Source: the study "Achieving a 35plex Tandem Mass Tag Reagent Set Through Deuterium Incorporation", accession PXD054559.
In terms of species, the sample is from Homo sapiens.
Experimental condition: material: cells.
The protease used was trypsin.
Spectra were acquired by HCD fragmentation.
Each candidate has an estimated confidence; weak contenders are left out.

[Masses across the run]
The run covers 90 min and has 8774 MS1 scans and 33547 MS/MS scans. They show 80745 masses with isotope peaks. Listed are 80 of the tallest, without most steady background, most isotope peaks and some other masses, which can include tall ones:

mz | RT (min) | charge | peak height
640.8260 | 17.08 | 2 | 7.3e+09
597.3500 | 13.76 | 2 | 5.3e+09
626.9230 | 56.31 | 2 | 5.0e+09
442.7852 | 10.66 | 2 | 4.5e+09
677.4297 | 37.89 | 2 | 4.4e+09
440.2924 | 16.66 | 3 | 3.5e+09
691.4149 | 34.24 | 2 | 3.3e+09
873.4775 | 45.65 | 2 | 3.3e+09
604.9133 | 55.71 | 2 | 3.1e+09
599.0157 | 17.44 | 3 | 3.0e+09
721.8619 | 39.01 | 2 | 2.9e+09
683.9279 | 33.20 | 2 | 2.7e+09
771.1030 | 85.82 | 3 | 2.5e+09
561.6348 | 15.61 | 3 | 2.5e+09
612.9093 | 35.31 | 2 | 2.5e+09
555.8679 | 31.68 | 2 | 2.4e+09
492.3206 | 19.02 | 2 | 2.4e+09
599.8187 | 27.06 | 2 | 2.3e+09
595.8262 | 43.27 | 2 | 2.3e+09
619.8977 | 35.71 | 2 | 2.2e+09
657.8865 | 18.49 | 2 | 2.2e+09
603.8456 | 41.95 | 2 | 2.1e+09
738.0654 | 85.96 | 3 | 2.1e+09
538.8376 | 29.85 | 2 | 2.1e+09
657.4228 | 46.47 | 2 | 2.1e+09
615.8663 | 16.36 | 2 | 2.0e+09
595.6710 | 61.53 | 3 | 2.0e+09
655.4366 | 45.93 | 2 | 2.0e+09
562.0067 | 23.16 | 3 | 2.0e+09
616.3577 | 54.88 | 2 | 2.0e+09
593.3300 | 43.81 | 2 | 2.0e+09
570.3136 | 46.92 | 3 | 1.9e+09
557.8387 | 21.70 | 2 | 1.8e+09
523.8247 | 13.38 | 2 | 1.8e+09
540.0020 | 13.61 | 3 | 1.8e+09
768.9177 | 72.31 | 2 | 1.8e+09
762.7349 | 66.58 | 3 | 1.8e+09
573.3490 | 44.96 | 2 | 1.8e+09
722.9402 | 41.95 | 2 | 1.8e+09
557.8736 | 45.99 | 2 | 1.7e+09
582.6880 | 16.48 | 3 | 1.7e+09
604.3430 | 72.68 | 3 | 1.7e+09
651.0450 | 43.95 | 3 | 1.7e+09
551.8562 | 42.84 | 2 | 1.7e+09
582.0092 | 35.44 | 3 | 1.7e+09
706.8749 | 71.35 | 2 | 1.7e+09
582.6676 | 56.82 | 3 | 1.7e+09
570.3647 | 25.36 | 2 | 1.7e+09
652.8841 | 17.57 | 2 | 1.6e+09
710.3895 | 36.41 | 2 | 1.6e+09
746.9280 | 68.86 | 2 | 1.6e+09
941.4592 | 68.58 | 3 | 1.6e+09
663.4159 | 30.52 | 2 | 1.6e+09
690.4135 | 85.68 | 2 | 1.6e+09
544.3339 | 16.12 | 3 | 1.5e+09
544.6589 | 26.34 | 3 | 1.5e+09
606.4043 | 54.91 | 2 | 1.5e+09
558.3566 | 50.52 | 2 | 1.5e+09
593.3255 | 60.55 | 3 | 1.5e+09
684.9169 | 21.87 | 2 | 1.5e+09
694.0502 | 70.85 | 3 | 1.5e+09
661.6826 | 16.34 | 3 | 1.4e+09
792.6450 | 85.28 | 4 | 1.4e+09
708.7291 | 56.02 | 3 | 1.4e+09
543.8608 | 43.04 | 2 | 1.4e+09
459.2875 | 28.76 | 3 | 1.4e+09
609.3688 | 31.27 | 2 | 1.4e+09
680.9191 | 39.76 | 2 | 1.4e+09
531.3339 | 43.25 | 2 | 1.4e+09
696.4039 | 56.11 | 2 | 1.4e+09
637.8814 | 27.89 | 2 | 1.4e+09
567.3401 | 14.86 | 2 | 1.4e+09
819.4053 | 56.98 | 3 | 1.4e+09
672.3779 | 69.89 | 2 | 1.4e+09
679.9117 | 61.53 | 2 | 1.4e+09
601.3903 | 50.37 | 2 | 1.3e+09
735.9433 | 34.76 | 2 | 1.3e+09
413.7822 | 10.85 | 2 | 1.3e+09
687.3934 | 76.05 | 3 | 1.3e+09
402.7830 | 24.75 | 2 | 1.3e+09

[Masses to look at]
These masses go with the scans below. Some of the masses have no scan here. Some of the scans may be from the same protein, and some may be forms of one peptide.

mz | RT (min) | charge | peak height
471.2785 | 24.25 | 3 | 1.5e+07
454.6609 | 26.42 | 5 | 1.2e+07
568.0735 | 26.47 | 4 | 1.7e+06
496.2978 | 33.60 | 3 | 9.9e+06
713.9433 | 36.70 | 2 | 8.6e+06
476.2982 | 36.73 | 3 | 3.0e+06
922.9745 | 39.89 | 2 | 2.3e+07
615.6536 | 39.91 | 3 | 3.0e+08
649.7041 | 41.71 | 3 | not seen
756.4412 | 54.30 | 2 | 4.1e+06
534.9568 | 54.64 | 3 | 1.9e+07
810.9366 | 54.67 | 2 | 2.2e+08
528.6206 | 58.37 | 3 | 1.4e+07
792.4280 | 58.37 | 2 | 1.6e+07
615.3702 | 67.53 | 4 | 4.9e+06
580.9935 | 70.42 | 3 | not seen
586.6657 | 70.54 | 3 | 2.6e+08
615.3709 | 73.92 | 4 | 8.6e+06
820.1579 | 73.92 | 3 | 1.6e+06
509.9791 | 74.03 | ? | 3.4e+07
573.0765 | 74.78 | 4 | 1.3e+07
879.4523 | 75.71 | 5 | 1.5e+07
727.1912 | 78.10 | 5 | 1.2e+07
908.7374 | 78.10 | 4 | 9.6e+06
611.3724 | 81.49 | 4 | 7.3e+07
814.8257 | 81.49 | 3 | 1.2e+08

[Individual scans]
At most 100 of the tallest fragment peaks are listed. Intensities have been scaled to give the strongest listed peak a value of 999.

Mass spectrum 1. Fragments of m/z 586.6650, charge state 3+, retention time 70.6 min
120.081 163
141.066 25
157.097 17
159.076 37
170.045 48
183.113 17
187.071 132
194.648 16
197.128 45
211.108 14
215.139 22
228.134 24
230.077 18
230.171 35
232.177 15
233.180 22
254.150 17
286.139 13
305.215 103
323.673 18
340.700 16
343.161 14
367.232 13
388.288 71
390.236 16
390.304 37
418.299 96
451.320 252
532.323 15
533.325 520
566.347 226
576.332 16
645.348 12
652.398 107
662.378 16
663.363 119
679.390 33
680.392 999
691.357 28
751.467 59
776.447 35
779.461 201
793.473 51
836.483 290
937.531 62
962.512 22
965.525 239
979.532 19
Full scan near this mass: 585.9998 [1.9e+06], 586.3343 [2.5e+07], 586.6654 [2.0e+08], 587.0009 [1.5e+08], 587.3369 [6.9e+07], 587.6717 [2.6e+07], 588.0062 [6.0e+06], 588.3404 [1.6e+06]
Interpretation: (+304.21)-IDFVGELNDK(+304.21) [90%]
Source protein: Puromycin-sensitive aminopeptidase (NPEPPS, P55786) (or a close relative)
Interpreted peaks: 680.392 [b3], 533.325 [b2], 836.483 [b5], 451.320 [y1], 965.525 [b6], 566.347 [y2], 779.461 [b4], 120.081 [immonium F], 187.071 [GE internal], 663.363 [y3-NH3], 652.398 [a3], 305.215 [whole tag], 418.299 [b1], 937.531 [a6], 751.467 [a4], 793.473 [y4], 159.076 [GE-CO internal], 390.304 [a1], 776.447 [y4-NH3], 228.134 [LN internal], 962.512 [y6-NH3], 979.532 [y6], 230.077 [ND internal], 157.097 [VG internal], 662.378 [b3-H2O], 340.700 [y3++], 343.161 [LND internal], 286.139 [VGE internal]

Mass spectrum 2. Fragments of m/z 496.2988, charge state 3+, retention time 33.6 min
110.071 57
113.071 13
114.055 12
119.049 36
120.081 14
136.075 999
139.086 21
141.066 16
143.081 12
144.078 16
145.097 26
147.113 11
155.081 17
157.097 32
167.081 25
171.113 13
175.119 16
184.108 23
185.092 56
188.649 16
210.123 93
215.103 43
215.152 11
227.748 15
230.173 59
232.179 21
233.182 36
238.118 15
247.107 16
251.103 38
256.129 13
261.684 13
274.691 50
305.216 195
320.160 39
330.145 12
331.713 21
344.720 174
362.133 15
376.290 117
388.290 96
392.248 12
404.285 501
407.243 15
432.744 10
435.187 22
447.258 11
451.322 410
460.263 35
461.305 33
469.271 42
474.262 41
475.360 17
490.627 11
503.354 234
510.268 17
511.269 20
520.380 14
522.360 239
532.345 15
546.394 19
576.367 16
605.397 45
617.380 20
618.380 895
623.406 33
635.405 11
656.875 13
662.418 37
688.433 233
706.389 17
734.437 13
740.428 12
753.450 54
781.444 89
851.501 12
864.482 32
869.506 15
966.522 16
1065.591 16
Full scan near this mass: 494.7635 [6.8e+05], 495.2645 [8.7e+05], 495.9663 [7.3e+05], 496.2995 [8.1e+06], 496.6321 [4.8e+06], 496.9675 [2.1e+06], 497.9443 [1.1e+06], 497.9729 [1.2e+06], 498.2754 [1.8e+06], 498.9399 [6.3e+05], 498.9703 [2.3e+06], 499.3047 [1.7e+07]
Interpretation: (+304.21)-VVDYT(-18.01)TAK(+304.21) [85%]; alternatively (+304.21)-VVDYTT(-18.01)AK(+304.21) [5%]
The site of the modification is ambiguous.
Source protein: Ras-related protein Rab-1A (RAB1A, P62820)
Interpreted peaks under the best match: 136.075 [immonium Y], 618.380 [b3], 404.285 [b1], 451.322 [y1], 522.360 [y2], 503.354 [b2], 688.433 [y4-H2O], 305.216 [whole tag], 344.720 [y4-H2O++], 376.290 [a1], 781.444 [b4], 185.092 [T(-18.01)T internal], 753.450 [a4], 605.397 [y3-H2O], 215.103 [VD internal], 623.406 [y3], 157.097 [T(-18.01)T-CO internal], 864.482 [b5], 167.081 [T(-18.01)T-H2O internal], 475.360 [a2], 966.522 [y6-H2O], 247.107 [YT(-18.01) internal], 1065.591 [y7-H2O], 238.118 [T(-18.01)TA-H2O internal], 869.506 [y5], 362.133 [DYT(-18.01) internal], 256.129 [T(-18.01)TA internal], 261.684 [y2++], 851.501 [y5-H2O], 490.627 [p-NH3+++]

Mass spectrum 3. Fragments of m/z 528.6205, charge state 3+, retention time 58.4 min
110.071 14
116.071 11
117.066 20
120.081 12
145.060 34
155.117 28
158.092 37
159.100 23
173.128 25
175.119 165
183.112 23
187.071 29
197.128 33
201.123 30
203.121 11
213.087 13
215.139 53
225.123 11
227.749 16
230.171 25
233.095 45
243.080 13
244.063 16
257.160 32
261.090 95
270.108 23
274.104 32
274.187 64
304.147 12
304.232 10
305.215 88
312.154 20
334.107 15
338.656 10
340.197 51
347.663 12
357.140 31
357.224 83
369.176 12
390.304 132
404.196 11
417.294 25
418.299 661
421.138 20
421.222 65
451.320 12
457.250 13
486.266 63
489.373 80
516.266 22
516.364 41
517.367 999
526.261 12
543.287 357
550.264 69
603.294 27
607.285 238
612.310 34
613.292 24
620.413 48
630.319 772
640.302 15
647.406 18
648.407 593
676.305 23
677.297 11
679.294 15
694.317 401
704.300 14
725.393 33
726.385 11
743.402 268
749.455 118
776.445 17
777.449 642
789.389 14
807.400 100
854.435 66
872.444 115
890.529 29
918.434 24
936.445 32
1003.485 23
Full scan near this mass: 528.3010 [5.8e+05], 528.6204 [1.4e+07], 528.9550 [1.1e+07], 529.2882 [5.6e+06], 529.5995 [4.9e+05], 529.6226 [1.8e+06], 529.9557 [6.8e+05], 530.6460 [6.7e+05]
Interpretation: (+304.21)-LVMELSGEM(+15.99)VR [99%]
Source protein: NADH dehydrogenase [ubiquinone] iron-sulfur protein 2, mitochondrial (NDUFS2, O75306)
Interpreted peaks: 517.367 [b2], 630.319 [y6-CH4SO], 418.299 [b1], 777.449 [b4], 648.407 [b3], 694.317 [y6], 543.287 [y5-CH4SO], 743.402 [y7-CH4SO], 607.285 [y5], 175.119 [y1], 390.304 [a1], 749.455 [a4], 872.444 [y8-CH4SO], 807.400 [y7], 261.090 [ME internal], 305.215 [whole tag], 357.224 [y3-CH4SO], 489.373 [a2], 550.264 [y4], 421.222 [y3], 274.187 [y2], 486.266 [y4-CH4SO], 620.413 [a3], 233.095 [ME-CO internal], 158.092 [y1-NH3], 145.060 [SG internal], 936.445 [y8], 274.104 [SGE internal], 257.160 [y2-NH3], 201.123 [LS internal], 890.529 [b5], 187.071 [GE internal], 173.128 [LS-CO internal], 918.434 [y8-H2O], 1003.485 [y9-CH4SO], 676.305 [y6-H2O], 183.112 [LS-H2O internal], 421.138 [SGEM(+15.99) internal], 117.066 [SG-CO internal], 334.107 [GEM(+15.99) internal], 789.389 [y7-H2O], 243.080 [ME-H2O internal], 304.147 [y5++], 347.663 [y6++], 404.196 [y3-NH3], 677.297 [y6-NH3], 338.656 [y6-H2O++]

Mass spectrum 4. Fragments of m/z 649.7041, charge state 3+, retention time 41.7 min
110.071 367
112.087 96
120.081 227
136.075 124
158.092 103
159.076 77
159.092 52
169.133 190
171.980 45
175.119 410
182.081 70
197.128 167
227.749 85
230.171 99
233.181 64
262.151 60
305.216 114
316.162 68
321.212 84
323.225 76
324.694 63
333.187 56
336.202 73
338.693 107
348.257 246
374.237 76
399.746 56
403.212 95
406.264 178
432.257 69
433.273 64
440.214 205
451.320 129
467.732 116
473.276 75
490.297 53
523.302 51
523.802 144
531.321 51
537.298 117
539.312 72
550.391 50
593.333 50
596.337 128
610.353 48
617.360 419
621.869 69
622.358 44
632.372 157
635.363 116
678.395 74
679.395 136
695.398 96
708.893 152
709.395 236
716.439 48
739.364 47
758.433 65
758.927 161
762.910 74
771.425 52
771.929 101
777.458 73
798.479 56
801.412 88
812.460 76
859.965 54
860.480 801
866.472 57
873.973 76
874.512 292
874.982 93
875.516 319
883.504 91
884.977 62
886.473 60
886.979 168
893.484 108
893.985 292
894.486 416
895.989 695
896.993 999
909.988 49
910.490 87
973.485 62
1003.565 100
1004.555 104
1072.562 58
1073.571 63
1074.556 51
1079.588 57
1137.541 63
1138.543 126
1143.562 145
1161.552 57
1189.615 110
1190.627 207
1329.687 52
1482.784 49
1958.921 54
Interpretation: (+304.21)-TPVRGEEPVFVVTGR [99%]
Source protein: RNA-binding protein MEX3B (MEX3B, Q6ZN04)
Interpreted peaks: 175.119 [y1], 875.516 [y8 isotope], 874.512 [y8], 709.395 [b10++ isotope], 120.081 [immonium F], 406.264 [b1], 708.893 [b10++], 537.298 [b7++], 635.363 [b9++], 305.216 [whole tag], 1189.615 [y11], 158.092 [y1-NH3], 1003.565 [y9], 112.087 [immonium R-NH3], 762.910 [y14-NH3++], 678.395 [y6], 777.458 [y7], 432.257 [y4], 316.162 [y3-NH3], 758.433 [b11++], 1073.571 [b7], 333.187 [y3], 399.746 [b5-NH3++], 798.479 [b5-NH3], 771.425 [y14++], 531.321 [y5]

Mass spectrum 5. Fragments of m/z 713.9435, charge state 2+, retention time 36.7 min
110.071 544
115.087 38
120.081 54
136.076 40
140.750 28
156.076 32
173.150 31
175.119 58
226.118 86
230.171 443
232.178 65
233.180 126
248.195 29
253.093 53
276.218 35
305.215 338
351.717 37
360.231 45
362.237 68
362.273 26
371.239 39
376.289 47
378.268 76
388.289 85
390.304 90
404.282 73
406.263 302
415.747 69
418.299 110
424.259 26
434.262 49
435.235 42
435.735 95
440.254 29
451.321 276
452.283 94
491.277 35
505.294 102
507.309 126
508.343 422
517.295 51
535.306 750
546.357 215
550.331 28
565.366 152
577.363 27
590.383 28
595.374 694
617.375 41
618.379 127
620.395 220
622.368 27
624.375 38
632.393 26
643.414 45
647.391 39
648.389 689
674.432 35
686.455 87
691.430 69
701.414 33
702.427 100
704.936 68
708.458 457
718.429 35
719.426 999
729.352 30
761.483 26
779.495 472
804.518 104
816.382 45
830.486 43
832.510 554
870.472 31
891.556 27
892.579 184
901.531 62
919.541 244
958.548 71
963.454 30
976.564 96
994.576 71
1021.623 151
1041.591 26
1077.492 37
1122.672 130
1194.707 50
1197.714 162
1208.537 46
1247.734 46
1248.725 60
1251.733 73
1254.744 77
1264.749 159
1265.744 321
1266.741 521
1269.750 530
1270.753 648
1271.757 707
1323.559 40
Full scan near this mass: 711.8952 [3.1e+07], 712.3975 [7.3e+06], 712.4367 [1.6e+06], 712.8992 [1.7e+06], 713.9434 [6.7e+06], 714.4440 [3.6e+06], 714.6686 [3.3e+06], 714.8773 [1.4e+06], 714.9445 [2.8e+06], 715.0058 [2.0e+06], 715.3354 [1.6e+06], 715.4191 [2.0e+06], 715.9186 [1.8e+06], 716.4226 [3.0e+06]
Interpretation: (+304.21)-TEIALSGK(+304.21) [99%]
Source protein: Guanine nucleotide exchange factor C9orf72 (C9orf72, Q96LT7)
Interpreted peaks: 719.426 [b4], 535.306 [b2], 595.374 [y3], 648.389 [b3], 832.510 [b5], 779.495 [y5], 708.458 [y4], 508.343 [y2], 305.215 [whole tag], 406.263 [b1], 451.321 [y1], 919.541 [b6], 620.395 [a3], 892.579 [y6], 1021.623 [y7], 507.309 [a2], 804.518 [a5], 976.564 [b7], 378.268 [a1], 958.548 [b7-H2O], 691.430 [y4-NH3], 704.936 [p-H2O++], 901.531 [b6-H2O], 517.295 [b2-H2O], 701.414 [b4-H2O], 577.363 [y3-H2O], 761.483 [y5-H2O]

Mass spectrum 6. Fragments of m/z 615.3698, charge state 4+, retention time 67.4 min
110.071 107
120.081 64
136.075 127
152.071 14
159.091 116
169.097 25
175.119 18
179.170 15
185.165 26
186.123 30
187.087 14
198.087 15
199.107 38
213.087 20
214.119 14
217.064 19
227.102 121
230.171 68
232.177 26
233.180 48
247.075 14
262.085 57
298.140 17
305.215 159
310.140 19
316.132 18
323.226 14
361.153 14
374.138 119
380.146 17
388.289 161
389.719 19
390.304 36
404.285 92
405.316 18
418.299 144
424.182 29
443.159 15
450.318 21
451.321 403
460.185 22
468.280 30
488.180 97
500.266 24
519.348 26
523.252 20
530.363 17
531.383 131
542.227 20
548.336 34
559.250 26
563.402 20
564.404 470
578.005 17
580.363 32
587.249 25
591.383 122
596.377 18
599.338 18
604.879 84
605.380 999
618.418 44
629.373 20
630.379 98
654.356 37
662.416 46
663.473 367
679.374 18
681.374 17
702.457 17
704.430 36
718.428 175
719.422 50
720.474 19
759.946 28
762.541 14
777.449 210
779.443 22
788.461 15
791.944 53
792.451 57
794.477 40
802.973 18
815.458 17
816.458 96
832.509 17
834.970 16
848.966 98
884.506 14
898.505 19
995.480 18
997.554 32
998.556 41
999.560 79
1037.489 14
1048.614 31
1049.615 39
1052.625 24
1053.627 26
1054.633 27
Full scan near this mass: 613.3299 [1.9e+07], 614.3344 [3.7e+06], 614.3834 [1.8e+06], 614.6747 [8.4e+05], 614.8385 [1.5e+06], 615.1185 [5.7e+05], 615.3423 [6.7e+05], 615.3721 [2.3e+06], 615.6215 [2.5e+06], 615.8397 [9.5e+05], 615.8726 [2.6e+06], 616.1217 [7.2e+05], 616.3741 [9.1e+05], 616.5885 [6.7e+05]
Interpretation: (+304.21)-ILMDK(+304.21)PEM(+15.99)NVVLK(+304.21) [99%]
Source protein: Puromycin-sensitive aminopeptidase (NPEPPS, P55786)
Interpreted peaks: 605.380 [b5++], 564.404 [y2], 451.321 [y1], 663.473 [y3], 777.449 [b4], 718.428 [b7++], 305.215 [whole tag], 418.299 [b1], 531.383 [b2], 227.102 [PE internal], 374.138 [PEM(+15.99) internal], 848.966 [b9++], 488.180 [PEM(+15.99)N internal], 792.451 [b8++ isotope], 262.085 [M(+15.99)N internal], 791.944 [b8++], 199.107 [PE-CO internal], 390.304 [a1], 548.336 [DK(+304.21) internal], 186.123 [NV-CO internal], 587.249 [PEM(+15.99)NV internal], 898.505 [b10++], 596.377 [b5-H2O++], 679.374 [MDK(+304.21) internal], 832.509 [y9-H2O++], 530.363 [K(+304.21)P internal], 361.153 [M(+15.99)NV internal], 214.119 [NV internal], 247.075 [MD internal], 762.541 [y4]

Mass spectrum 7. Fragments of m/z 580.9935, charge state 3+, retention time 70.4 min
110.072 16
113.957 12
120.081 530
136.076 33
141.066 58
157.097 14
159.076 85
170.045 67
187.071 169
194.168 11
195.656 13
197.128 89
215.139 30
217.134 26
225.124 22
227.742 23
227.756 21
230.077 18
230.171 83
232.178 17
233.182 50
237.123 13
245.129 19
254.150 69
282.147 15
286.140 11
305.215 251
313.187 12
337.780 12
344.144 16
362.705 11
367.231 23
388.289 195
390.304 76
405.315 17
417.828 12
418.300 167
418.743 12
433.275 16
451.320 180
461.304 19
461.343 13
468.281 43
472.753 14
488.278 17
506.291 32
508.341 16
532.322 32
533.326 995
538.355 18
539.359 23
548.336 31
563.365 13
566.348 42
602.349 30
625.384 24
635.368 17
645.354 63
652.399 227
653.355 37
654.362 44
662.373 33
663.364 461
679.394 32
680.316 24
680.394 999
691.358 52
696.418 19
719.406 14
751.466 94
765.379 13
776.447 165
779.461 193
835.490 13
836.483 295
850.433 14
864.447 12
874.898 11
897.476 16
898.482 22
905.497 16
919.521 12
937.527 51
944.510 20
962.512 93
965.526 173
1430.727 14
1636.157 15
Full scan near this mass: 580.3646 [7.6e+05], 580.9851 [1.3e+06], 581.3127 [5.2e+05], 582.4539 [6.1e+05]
Relative to scan 1, this peptide measures about 17.01 Da lighter. Recurring here: that scan's b1, b2, b3, b4, b5, b6, y1 and y2. Shifted by that mass: scan 1's y4 to 776.447, y6 to 962.512.
Interpretation: (+304.21)-IDFVGELN(-17.03)DK(+304.21) [75%]
Source protein: Puromycin-sensitive aminopeptidase (NPEPPS, P55786) (or a close relative), if the peptide is right
Interpreted peaks: 680.394 [b3], 533.326 [b2], 120.081 [immonium F], 663.364 [y3], 836.483 [b5], 305.215 [whole tag], 652.399 [a3], 779.461 [b4], 451.320 [y1], 965.526 [b6], 187.071 [GE internal], 418.300 [b1], 776.447 [y4], 751.466 [a4], 962.512 [y6], 159.076 [GE-CO internal], 390.304 [a1], 645.354 [y3-H2O], 937.527 [a6], 566.348 [y2], 548.336 [y2-H2O], 944.510 [y6-H2O], 905.497 [y5], 157.097 [VG internal], 472.753 [y6-H2O++], 286.140 [VGE internal]

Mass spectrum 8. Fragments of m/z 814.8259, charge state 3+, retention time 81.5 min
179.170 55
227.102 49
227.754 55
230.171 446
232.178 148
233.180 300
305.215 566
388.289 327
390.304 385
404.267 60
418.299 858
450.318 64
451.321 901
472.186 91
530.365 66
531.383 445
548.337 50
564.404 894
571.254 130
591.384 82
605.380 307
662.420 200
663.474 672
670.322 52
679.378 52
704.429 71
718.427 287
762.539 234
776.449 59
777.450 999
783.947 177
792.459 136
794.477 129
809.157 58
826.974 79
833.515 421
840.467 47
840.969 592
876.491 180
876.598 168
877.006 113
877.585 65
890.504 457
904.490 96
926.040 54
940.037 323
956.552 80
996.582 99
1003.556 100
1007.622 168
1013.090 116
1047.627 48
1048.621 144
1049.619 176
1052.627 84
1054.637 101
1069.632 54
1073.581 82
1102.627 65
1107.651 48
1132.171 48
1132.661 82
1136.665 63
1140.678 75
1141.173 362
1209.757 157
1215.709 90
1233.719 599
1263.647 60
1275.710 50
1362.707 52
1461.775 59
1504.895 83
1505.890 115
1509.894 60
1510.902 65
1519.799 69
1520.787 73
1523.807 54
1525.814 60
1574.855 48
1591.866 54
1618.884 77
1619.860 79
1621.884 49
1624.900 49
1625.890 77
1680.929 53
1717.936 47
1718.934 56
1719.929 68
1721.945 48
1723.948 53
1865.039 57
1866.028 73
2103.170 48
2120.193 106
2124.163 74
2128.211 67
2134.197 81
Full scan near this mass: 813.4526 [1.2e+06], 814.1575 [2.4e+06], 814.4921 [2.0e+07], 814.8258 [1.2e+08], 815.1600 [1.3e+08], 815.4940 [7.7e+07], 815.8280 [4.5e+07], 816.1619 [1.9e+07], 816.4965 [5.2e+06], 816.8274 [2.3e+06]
Relative to scan 6, this peptide measures about 15.99 Da lighter. The peaks in common include that scan's b2, b4, b5++, b7++, y1, y2, y3 and y4. Moved by the same mass, divided by the ion's charge: that scan's b8++ to 783.947, b9++ to 840.969, b10++ to 890.504.
Interpretation: (+304.21)-ILMDK(+304.21)PEMNVVLK(+304.21) [99%]
Source protein: Puromycin-sensitive aminopeptidase (NPEPPS, P55786)
Interpreted peaks: 777.450 [b4], 451.321 [y1], 564.404 [y2], 418.299 [b1], 663.474 [y3], 1233.719 [y8], 840.969 [b9++], 305.215 [whole tag], 890.504 [b10++], 531.383 [b2], 833.515 [y9++], 390.304 [a1], 940.037 [b11++], 605.380 [b5++], 718.427 [b7++], 762.539 [y4], 662.420 [b3], 783.947 [b8++], 1007.622 [y6], 1209.757 [b5], 792.459 [LMDK(+304.21) internal], 571.254 [PEMNV internal], 1013.090 [y12++], 996.582 [b12++], 472.186 [PEMN internal], 1215.709 [y8-H2O], 956.552 [y11++], 530.365 [K(+304.21)P internal], 1136.665 [y7], 809.157 [p-NH3+++], 1680.929 [b9], 670.322 [PEMNVV internal], 679.378 [MDK(+304.21) internal], 548.337 [DK(+304.21) internal], 227.102 [PE internal]

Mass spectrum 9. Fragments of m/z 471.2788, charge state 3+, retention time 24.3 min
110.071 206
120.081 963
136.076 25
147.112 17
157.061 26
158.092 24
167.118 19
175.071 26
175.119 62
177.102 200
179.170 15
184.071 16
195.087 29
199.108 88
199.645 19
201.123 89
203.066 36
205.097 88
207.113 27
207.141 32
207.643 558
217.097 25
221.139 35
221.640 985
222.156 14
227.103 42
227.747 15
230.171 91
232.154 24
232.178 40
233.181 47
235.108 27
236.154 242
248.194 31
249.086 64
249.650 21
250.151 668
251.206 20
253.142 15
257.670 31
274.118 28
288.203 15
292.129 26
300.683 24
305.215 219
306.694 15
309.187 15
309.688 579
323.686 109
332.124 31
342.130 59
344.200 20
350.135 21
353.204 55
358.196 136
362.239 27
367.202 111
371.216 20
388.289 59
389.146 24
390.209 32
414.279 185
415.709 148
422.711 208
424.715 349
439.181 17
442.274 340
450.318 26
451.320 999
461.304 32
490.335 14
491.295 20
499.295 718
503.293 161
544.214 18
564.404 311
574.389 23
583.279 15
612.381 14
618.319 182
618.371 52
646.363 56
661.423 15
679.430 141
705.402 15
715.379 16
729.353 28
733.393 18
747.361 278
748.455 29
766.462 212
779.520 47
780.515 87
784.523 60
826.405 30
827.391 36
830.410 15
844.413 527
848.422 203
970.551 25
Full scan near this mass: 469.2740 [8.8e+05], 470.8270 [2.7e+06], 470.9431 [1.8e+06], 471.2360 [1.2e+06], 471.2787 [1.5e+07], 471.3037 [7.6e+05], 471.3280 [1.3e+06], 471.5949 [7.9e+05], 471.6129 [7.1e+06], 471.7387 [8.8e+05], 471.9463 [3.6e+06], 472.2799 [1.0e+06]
Interpretation: (+304.21)-HGFSDIK(+304.21) [99%]
Source protein: Integrator complex subunit 9 (INTS9, Q9NV88)
Interpreted peaks: 451.320 [y1], 221.640 [b1++], 120.081 [immonium F], 499.295 [b2], 250.151 [b2++], 424.715 [b5++], 442.274 [b1], 564.404 [y2], 305.215 [whole tag], 766.462 [y4], 110.071 [immonium H], 848.422 [b5], 177.102 [GF-CO internal], 414.279 [a1], 415.709 [b5-H2O++], 679.430 [y3], 358.196 [b4-H2O++], 367.202 [b4++], 323.686 [b3++], 205.097 [GF internal], 646.363 [b3], 618.371 [a3], 203.066 [SD internal], 332.124 [FSD-H2O internal], 748.455 [y4-H2O], 274.118 [GFS-H2O internal], 235.108 [FS internal], 207.113 [FS-CO internal], 175.071 [SD-CO internal], 292.129 [GFS internal], 217.097 [FS-H2O internal], 970.551 [y6], 350.135 [FSD internal], 733.393 [b4], 715.379 [b4-H2O], 705.402 [a4], 661.423 [y3-H2O], 830.410 [b5-H2O]

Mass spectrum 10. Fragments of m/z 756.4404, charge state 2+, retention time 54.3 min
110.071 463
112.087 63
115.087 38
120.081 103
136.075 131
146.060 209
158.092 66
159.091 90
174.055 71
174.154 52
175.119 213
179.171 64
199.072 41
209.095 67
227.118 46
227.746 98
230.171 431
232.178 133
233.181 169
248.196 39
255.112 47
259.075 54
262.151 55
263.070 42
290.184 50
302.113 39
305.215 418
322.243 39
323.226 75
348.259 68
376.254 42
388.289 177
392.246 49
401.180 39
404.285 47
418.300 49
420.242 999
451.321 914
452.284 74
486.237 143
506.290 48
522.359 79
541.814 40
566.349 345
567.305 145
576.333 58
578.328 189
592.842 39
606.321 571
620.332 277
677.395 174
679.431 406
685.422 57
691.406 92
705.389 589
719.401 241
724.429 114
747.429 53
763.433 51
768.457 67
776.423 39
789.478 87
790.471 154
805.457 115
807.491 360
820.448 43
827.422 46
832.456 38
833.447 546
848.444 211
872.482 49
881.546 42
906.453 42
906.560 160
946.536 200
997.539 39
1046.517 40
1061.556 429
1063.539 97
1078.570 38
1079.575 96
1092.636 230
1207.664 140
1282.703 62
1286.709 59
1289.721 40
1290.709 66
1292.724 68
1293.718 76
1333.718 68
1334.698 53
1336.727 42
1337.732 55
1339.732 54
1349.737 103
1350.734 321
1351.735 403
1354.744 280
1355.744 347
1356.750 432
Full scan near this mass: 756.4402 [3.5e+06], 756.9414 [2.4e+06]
Interpretation: (+304.21)-DWVQLDK(+304.21) [99%]
Source protein: Phospholipase D1 (PLD1, Q13393)
Interpreted peaks: 420.242 [b1], 451.321 [y1], 705.389 [b3], 606.321 [b2], 833.447 [b4], 1061.556 [b6], 305.215 [whole tag], 679.431 [y3], 807.491 [y4], 566.349 [y2], 1092.636 [y6], 946.536 [b5], 578.328 [a2], 677.395 [a3], 906.560 [y5], 790.471 [y4-NH3], 805.457 [a4], 159.091 [immonium W], 789.478 [y4-H2O], 747.429 [p-H2O++], 392.246 [a1]

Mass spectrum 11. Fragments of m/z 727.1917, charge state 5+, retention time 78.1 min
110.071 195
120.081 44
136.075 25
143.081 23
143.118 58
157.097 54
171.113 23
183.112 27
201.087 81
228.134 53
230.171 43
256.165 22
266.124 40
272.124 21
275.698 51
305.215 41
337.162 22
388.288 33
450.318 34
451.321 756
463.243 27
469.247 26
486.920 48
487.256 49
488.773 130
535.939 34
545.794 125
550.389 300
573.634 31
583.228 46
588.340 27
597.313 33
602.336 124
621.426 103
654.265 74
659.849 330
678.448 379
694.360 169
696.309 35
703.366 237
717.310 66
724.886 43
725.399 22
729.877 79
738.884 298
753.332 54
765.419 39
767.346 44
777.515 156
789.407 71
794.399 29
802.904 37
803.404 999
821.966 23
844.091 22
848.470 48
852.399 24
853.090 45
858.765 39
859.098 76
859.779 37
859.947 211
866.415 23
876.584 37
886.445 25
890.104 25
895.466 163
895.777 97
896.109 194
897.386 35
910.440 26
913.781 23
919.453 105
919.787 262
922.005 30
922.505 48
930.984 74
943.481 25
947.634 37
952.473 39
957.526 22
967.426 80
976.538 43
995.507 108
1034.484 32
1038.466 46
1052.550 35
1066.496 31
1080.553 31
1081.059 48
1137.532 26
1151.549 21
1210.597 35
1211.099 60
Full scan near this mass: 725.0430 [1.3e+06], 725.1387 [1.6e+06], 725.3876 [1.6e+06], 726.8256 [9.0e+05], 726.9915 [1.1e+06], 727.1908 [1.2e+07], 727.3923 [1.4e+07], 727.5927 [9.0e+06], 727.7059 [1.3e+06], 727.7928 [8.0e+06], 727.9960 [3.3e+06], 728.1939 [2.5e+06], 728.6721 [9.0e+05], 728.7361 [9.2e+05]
Interpretation: (+304.21)-RLEASDGGLDSAELAAELGMEHQAVVGAVK(+304.21) [99%]
Source protein: Phenylalanine--tRNA ligase alpha subunit (FARSA, Q9Y285)
Interpreted peaks: 803.404 [b13++], 451.321 [y1], 678.448 [y4], 659.849 [b10++], 550.389 [y2], 738.884 [b12++], 919.787 [b24+++ isotope], 703.366 [b11++], 859.947 [b14++], 110.071 [immonium H], 896.109 [b23+++ isotope], 694.360 [b11-H2O++], 895.466 [b15++], 777.515 [y5], 488.773 [b6++], 545.794 [b8++], 602.336 [b9++], 995.507 [b17++], 919.453 [b24+++], 621.426 [y3], 895.777 [b23+++], 201.087 [EA internal], 729.877 [b12-H2O++], 930.984 [b16++], 1211.099 [b21++ isotope], 143.118 [GL-CO internal], 157.097 [VG internal], 228.134 [GGL internal], 275.698 [y2++], 1081.059 [b19++ isotope], 922.505 [y15++ isotope], 853.090 [b22+++], 976.538 [b6], 305.215 [whole tag], 266.124 [HQ internal], 765.419 [y12++], 952.473 [b25+++], 876.584 [y6], 1210.597 [b21++], 1080.553 [b19++], 922.005 [y15++], 794.399 [b13-H2O++], 143.081 [AA internal], 821.966 [y13++], 171.113 [GL internal], 256.165 [LAA internal], 957.526 [y16++], 337.162 [HQA internal], 272.124 [AAE internal]

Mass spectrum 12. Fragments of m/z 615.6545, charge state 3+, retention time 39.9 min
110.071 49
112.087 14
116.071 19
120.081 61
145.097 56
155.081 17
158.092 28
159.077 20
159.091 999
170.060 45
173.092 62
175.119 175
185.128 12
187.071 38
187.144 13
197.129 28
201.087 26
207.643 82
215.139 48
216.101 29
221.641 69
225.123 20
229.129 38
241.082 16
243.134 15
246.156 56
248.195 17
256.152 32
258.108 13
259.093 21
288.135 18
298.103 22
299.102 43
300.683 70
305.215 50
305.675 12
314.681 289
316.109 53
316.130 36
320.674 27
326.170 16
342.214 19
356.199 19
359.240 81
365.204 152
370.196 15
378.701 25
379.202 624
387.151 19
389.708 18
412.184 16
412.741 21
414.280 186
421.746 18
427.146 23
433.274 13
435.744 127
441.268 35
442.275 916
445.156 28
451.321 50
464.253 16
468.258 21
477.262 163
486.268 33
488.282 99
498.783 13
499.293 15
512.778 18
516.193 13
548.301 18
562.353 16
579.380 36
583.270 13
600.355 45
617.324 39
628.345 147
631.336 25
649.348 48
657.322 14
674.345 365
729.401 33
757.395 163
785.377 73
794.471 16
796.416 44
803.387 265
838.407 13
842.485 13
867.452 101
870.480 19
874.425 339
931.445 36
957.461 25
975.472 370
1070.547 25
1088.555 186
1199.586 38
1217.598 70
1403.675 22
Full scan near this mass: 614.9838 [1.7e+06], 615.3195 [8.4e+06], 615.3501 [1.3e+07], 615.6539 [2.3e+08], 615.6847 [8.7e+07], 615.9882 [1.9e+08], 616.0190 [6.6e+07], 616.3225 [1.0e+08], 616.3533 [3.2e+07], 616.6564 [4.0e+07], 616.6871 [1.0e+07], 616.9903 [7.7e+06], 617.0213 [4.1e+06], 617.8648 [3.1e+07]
Interpretation: (+304.21)-HWELTAEGEEIAR [99%]
Source protein: Phenylalanine--tRNA ligase alpha subunit (FARSA, Q9Y285)
Interpreted peaks: 159.091 [immonium W], 442.275 [b1], 379.202 [b3++], 975.472 [y9], 674.345 [y6], 874.425 [y8], 314.681 [b2++], 803.387 [y7], 1088.555 [y10], 414.280 [a1], 175.119 [y1], 477.262 [b5-H2O++], 757.395 [b3], 435.744 [b4++], 488.282 [y4], 359.240 [y3], 785.377 [y7-H2O], 1217.598 [y11], 221.641 [b1++], 173.092 [TA internal], 145.097 [TA-CO internal], 246.156 [y2], 305.215 [whole tag], 110.071 [immonium H], 215.139 [LT internal], 600.355 [a2], 617.324 [y5], 1199.586 [y11-H2O], 187.071 [EG internal], 229.129 [y2-NH3], 316.130 [WE internal], 486.268 [b5++], 729.401 [a3], 158.092 [y1-NH3], 445.156 [EGEE internal], 197.129 [LT-H2O internal], 201.087 [AE internal], 1070.547 [y10-H2O], 957.461 [y9-H2O], 1403.675 [y12], 259.093 [EE internal], 225.123 [EL-H2O internal], 159.077 [EG-CO internal], 870.480 [b4], 387.151 [AEGE internal], 342.214 [y3-NH3], 288.135 [WE-CO internal], 512.778 [b6-H2O++], 155.081 [TA-H2O internal], 241.082 [EE-H2O internal], 243.134 [EL internal], 370.196 [b3-H2O++], 657.322 [y6-NH3], 112.087 [immonium R-NH3], 187.144 [LT-CO internal], 842.485 [a4], 258.108 [AEG internal], 305.675 [b2-H2O++], 185.128 [IA internal]
Likely co-fragmented peptide: (+304.21)-QDTFALASQQK(+304.21) (3+, m/z 615.68): 451.321 [y1], 548.301 [b2], 579.380 [y2], 649.348 [b3], 794.471 [y4], 796.416 [b4], 867.452 [b5]

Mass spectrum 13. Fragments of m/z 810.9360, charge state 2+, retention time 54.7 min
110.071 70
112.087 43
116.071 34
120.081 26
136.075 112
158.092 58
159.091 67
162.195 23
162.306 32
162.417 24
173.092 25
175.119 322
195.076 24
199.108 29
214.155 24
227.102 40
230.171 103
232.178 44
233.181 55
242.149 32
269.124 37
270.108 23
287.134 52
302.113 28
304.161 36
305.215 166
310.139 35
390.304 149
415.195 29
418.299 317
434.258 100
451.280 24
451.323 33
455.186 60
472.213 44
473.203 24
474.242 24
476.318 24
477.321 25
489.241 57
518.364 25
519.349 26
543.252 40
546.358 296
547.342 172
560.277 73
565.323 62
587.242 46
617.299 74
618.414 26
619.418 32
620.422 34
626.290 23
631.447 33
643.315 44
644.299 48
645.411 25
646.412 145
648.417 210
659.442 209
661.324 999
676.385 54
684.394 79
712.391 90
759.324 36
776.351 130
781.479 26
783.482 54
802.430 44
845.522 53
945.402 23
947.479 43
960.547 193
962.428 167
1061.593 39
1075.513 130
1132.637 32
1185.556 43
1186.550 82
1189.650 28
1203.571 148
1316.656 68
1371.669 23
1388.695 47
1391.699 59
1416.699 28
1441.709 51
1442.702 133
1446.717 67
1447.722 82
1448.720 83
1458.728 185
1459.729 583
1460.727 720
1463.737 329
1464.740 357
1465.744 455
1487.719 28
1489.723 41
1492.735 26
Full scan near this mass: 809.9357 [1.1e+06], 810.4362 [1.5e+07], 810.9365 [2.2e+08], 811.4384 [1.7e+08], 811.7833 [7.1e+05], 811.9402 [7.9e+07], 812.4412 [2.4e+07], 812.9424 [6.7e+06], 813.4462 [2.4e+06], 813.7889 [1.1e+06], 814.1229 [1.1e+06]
Interpretation: (+304.21)-LQIWDTAGQER [50%]; alternatively (+304.21)-LQLWDTAGQER [30%]; alternatively (+304.21)-IQLWDTAGQER [15%]
Leucine and isoleucine cannot be told apart here.
Source protein: Ras-related protein Rab-1A (RAB1A, P62820) (or a close relative)
Interpreted peaks under the best match: 661.324 [y6], 175.119 [y1], 418.299 [b1], 546.358 [b2], 659.442 [b3], 960.547 [b5], 962.428 [y8], 305.215 [whole tag], 390.304 [a1], 1203.571 [y10], 776.351 [y7], 1075.513 [y9], 1186.550 [y10-NH3], 560.277 [y5], 159.091 [immonium W], 158.092 [y1-NH3], 489.241 [y4], 845.522 [b4], 287.134 [y2-NH3], 644.299 [y6-NH3], 643.315 [y6-H2O], 472.213 [y4-NH3], 1185.556 [y10-H2O], 112.087 [immonium R-NH3], 543.252 [y5-NH3], 1061.593 [b6], 304.161 [y2], 759.324 [y7-NH3], 631.447 [a3], 1132.637 [b7], 242.149 [QI internal], 415.195 [y3-NH3], 302.113 [WD internal], 1189.650 [b8], 518.364 [a2], 173.092 [TA internal], 214.155 [QI-CO internal], 473.203 [y8-NH3++], 945.402 [y8-NH3]

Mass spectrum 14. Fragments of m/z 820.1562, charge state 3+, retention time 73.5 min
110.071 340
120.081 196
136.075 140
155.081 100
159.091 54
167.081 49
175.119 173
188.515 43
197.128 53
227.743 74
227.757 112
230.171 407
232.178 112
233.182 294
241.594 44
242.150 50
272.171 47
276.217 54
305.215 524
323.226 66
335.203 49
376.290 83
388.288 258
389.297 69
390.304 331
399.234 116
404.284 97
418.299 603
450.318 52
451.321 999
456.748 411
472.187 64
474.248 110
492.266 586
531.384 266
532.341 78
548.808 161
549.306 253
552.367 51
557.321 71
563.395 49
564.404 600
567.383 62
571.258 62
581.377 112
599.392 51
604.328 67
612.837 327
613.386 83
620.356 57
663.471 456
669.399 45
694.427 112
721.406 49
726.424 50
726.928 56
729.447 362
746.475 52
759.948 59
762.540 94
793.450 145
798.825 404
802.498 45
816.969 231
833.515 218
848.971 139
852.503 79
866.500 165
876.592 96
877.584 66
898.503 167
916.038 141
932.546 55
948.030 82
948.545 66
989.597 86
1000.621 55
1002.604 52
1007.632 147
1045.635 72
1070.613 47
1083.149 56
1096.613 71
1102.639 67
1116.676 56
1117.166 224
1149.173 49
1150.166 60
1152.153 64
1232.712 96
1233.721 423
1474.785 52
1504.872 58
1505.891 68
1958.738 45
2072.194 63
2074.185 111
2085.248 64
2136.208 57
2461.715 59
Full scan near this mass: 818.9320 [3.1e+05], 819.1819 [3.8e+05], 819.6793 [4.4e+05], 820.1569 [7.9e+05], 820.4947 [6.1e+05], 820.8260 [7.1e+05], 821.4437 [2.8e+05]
The same neutral mass as scan 6, at another charge, but 6 min later. A modification may sit on another residue here, which would move the fragments between the two sites. The peaks in common include scan 6's b1, b2, b9++, b10++, y1, y2, y3 and y4.
Interpretation: (+304.21)-ILM(+15.99)DK(+304.21)PEMNVVLK(+304.21) [99%]
Source protein: Puromycin-sensitive aminopeptidase (NPEPPS, P55786)
Interpreted peaks: 451.321 [y1], 418.299 [b1], 564.404 [y2], 305.215 [whole tag], 663.471 [y3], 1233.721 [y8], 798.825 [p-CH4SO+++], 729.447 [b4-CH4SO], 390.304 [a1], 531.384 [b2], 833.515 [y9++], 898.503 [b10++], 1007.632 [y6], 793.450 [b4], 848.971 [b9++], 876.592 [y5], 762.540 [y4], 613.386 [b5++], 948.030 [b11++], 472.187 [PEMN internal], 571.258 [PEMNV internal], 726.928 [b7++ isotope], 726.424 [b7++]

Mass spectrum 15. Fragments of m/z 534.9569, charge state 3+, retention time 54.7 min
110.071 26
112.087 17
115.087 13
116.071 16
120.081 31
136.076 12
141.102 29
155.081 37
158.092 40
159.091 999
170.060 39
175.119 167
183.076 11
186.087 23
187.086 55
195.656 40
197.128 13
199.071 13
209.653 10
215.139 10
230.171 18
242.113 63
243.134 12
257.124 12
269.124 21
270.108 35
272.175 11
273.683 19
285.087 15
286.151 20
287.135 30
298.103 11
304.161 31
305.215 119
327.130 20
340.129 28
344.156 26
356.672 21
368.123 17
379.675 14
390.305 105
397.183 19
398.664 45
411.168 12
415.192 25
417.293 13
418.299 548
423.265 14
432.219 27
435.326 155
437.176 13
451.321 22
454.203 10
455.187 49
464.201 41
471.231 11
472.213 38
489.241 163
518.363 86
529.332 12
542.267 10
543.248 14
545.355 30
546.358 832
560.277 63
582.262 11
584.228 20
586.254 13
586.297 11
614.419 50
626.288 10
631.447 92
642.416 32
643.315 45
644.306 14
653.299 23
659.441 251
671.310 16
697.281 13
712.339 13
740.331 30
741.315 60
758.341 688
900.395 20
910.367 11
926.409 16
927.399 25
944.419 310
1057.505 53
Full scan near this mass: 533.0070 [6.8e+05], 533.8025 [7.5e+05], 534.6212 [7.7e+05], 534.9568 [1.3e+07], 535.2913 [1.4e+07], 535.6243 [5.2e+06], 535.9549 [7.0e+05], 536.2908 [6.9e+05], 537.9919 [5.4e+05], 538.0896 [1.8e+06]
Interpretation: (+304.21)-LQIWDT(-18.01)AGQER [80%]
Source protein: Ras-related protein Rab-1A (RAB1A, P62820) (or a close relative), if the peptide is right
Interpreted peaks: 159.091 [immonium W], 546.358 [b2], 758.341 [y7], 418.299 [b1], 944.419 [y8], 659.441 [b3], 175.119 [y1], 489.241 [y4], 305.215 [whole tag], 390.305 [a1], 631.447 [a3], 518.363 [a2], 560.277 [y5], 741.315 [y7-NH3], 1057.505 [y9], 643.315 [y6], 464.201 [y8-NH3++], 158.092 [y1-NH3], 472.213 [y4-NH3], 155.081 [T(-18.01)A internal], 270.108 [DT(-18.01)A internal], 642.416 [b3-NH3], 304.161 [y2], 740.331 [y7-H2O], 287.135 [y2-NH3], 432.219 [y3], 927.399 [y8-NH3], 415.192 [y3-NH3], 186.087 [GQ internal], 327.130 [DT(-18.01)AG internal], 286.151 [y2-H2O], 112.087 [immonium R-NH3], 926.409 [y8-H2O], 379.675 [y7++], 543.248 [y5-NH3], 199.071 [DT(-18.01) internal], 257.124 [AGQ internal], 529.332 [b2-NH3], 471.231 [y4-H2O], 542.267 [y5-H2O], 626.288 [y6-NH3]

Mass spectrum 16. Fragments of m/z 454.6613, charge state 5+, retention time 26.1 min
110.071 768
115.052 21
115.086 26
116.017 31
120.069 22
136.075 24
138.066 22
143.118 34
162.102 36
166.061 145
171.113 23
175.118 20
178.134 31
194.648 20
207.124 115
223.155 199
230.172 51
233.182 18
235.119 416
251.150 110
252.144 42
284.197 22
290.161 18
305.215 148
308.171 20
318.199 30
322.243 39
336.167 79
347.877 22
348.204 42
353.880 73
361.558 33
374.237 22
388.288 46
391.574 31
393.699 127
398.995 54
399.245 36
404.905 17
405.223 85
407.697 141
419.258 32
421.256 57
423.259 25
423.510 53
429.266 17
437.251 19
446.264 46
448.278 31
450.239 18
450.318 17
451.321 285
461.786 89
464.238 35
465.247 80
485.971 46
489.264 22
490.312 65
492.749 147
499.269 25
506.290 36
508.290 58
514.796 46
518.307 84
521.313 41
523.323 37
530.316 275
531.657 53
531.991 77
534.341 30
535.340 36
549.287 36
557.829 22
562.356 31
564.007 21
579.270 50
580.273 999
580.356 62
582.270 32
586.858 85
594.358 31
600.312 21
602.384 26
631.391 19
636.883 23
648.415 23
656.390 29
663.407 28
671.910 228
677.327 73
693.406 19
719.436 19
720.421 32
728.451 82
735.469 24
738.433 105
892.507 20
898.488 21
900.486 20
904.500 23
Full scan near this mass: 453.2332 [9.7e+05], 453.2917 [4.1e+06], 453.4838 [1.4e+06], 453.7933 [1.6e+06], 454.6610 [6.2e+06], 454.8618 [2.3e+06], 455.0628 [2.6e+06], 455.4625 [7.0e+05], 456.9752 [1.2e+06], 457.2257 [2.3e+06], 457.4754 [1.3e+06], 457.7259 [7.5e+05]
Interpretation: (+304.21)-C(+57.02)DPHIGLLHR(+28.03)GTEK(+304.21) [90%]
Source protein: NADH dehydrogenase [ubiquinone] iron-sulfur protein 2, mitochondrial (NDUFS2, O75306)
Interpreted peaks: 580.273 [b2], 110.071 [immonium H], 235.119 [PH internal], 451.321 [y1], 530.316 [y6++], 671.910 [y9++], 223.155 [HI-CO internal], 305.215 [whole tag], 492.749 [b6++], 407.697 [b4++], 207.124 [PH-CO internal], 251.150 [HI internal], 738.433 [y4], 461.786 [y5++], 586.858 [y7++], 405.223 [PHIG internal], 518.307 [PHIGL internal], 728.451 [y10++], 465.247 [b1], 531.991 [y11+++ isotope], 353.880 [y6+++], 677.327 [b3], 421.256 [HIGL internal], 531.657 [y11+++], 485.971 [y10+++], 348.204 [PHI internal], 521.313 [y6-H2O++], 549.287 [b7++], 464.238 [b5++], 143.118 [IG-CO internal], 720.421 [y4-H2O], 448.278 [y9+++], 391.574 [y7+++], 562.356 [y2-H2O], 663.407 [y3-H2O], 171.113 [IG internal], 284.197 [IGL internal], 564.007 [y12+++], 308.171 [HIG internal], 631.391 [PHIGLL internal], 437.251 [a1], 429.266 [y8+++]

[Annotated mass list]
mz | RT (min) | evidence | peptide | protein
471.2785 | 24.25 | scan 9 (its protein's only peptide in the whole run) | (+304.21)-HGFSDIK(+304.21) | INTS9 (rests on one peptide)
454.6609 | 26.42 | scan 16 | (+304.21)-C(+57.02)DPHIGLLHR(+28.03)GTEK(+304.21) | NDUFS2
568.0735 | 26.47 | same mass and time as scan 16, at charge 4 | (+304.21)-C(+57.02)DPHIGLLHR(+28.03)GTEK(+304.21) | NDUFS2
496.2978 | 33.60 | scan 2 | (+304.21)-VVDYT(-18.01)TAK(+304.21) (site uncertain) | RAB1A
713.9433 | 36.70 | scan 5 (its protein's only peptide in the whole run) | (+304.21)-TEIALSGK(+304.21) | C9orf72 (rests on one peptide)
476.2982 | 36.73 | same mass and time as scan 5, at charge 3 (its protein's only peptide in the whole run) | (+304.21)-TEIALSGK(+304.21) | C9orf72 (rests on one peptide)
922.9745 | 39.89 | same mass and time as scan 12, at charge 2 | (+304.21)-HWELTAEGEEIAR | FARSA
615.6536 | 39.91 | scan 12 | (+304.21)-HWELTAEGEEIAR | FARSA
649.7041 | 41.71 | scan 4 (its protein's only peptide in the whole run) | (+304.21)-TPVRGEEPVFVVTGR | MEX3B (rests on one peptide)
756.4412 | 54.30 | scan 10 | (+304.21)-DWVQLDK(+304.21) | PLD1
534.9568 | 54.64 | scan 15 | (+304.21)-LQIWDT(-18.01)AGQER (uncertain) | RAB1A (or a close relative), if the peptide is right
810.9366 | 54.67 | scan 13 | (+304.21)-LQIWDTAGQER (I or L uncertain) | RAB1A (or a close relative)
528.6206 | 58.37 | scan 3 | (+304.21)-LVMELSGEM(+15.99)VR | NDUFS2
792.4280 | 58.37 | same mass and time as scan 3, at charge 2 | (+304.21)-LVMELSGEM(+15.99)VR | NDUFS2
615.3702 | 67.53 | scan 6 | (+304.21)-ILMDK(+304.21)PEM(+15.99)NVVLK(+304.21) | NPEPPS
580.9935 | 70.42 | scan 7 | (+304.21)-IDFVGELN(-17.03)DK(+304.21) (uncertain) | NPEPPS (or a close relative), if the peptide is right
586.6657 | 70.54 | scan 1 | (+304.21)-IDFVGELNDK(+304.21) | NPEPPS (or a close relative)
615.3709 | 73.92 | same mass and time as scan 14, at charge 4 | (+304.21)-ILM(+15.99)DK(+304.21)PEMNVVLK(+304.21) | NPEPPS
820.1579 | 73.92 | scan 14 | (+304.21)-ILM(+15.99)DK(+304.21)PEMNVVLK(+304.21) | NPEPPS
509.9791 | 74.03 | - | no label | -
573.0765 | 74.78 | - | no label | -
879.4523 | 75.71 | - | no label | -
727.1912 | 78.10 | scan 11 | (+304.21)-RLEASDGGLDSAELAAELGMEHQAVVGAVK(+304.21) | FARSA
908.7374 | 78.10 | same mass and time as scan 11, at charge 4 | (+304.21)-RLEASDGGLDSAELAAELGMEHQAVVGAVK(+304.21) | FARSA
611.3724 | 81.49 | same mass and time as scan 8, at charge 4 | (+304.21)-ILMDK(+304.21)PEMNVVLK(+304.21) | NPEPPS
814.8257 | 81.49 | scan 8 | (+304.21)-ILMDK(+304.21)PEMNVVLK(+304.21) | NPEPPS

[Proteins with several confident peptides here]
- Scans 1, 6, 8 and 14: 2 peptides of Puromycin-sensitive aminopeptidase (NPEPPS, P55786). These scans cover residues 146-155 and 559-571 of its 919 residues. 1 of the peptides could also come from a close relative. Scan 7 may belong here too.
- Scans 2 and 13: 2 peptides of Ras-related protein Rab-1A (RAB1A, P62820). These scans cover residues 62-72 and 133-140 of its 205 residues. 1 of the peptides could also come from a close relative. Scan 15 may belong here too.
- Scans 3 and 16: 2 peptides of NADH dehydrogenase [ubiquinone] iron-sulfur protein 2, mitochondrial (NDUFS2, O75306). These scans cover residues 97-107 and 109-122 of its 463 residues.
- Scans 11 and 12: 2 peptides of Phenylalanine--tRNA ligase alpha subunit (FARSA, Q9Y285). These scans cover residues 13-42 and 60-72 of its 508 residues.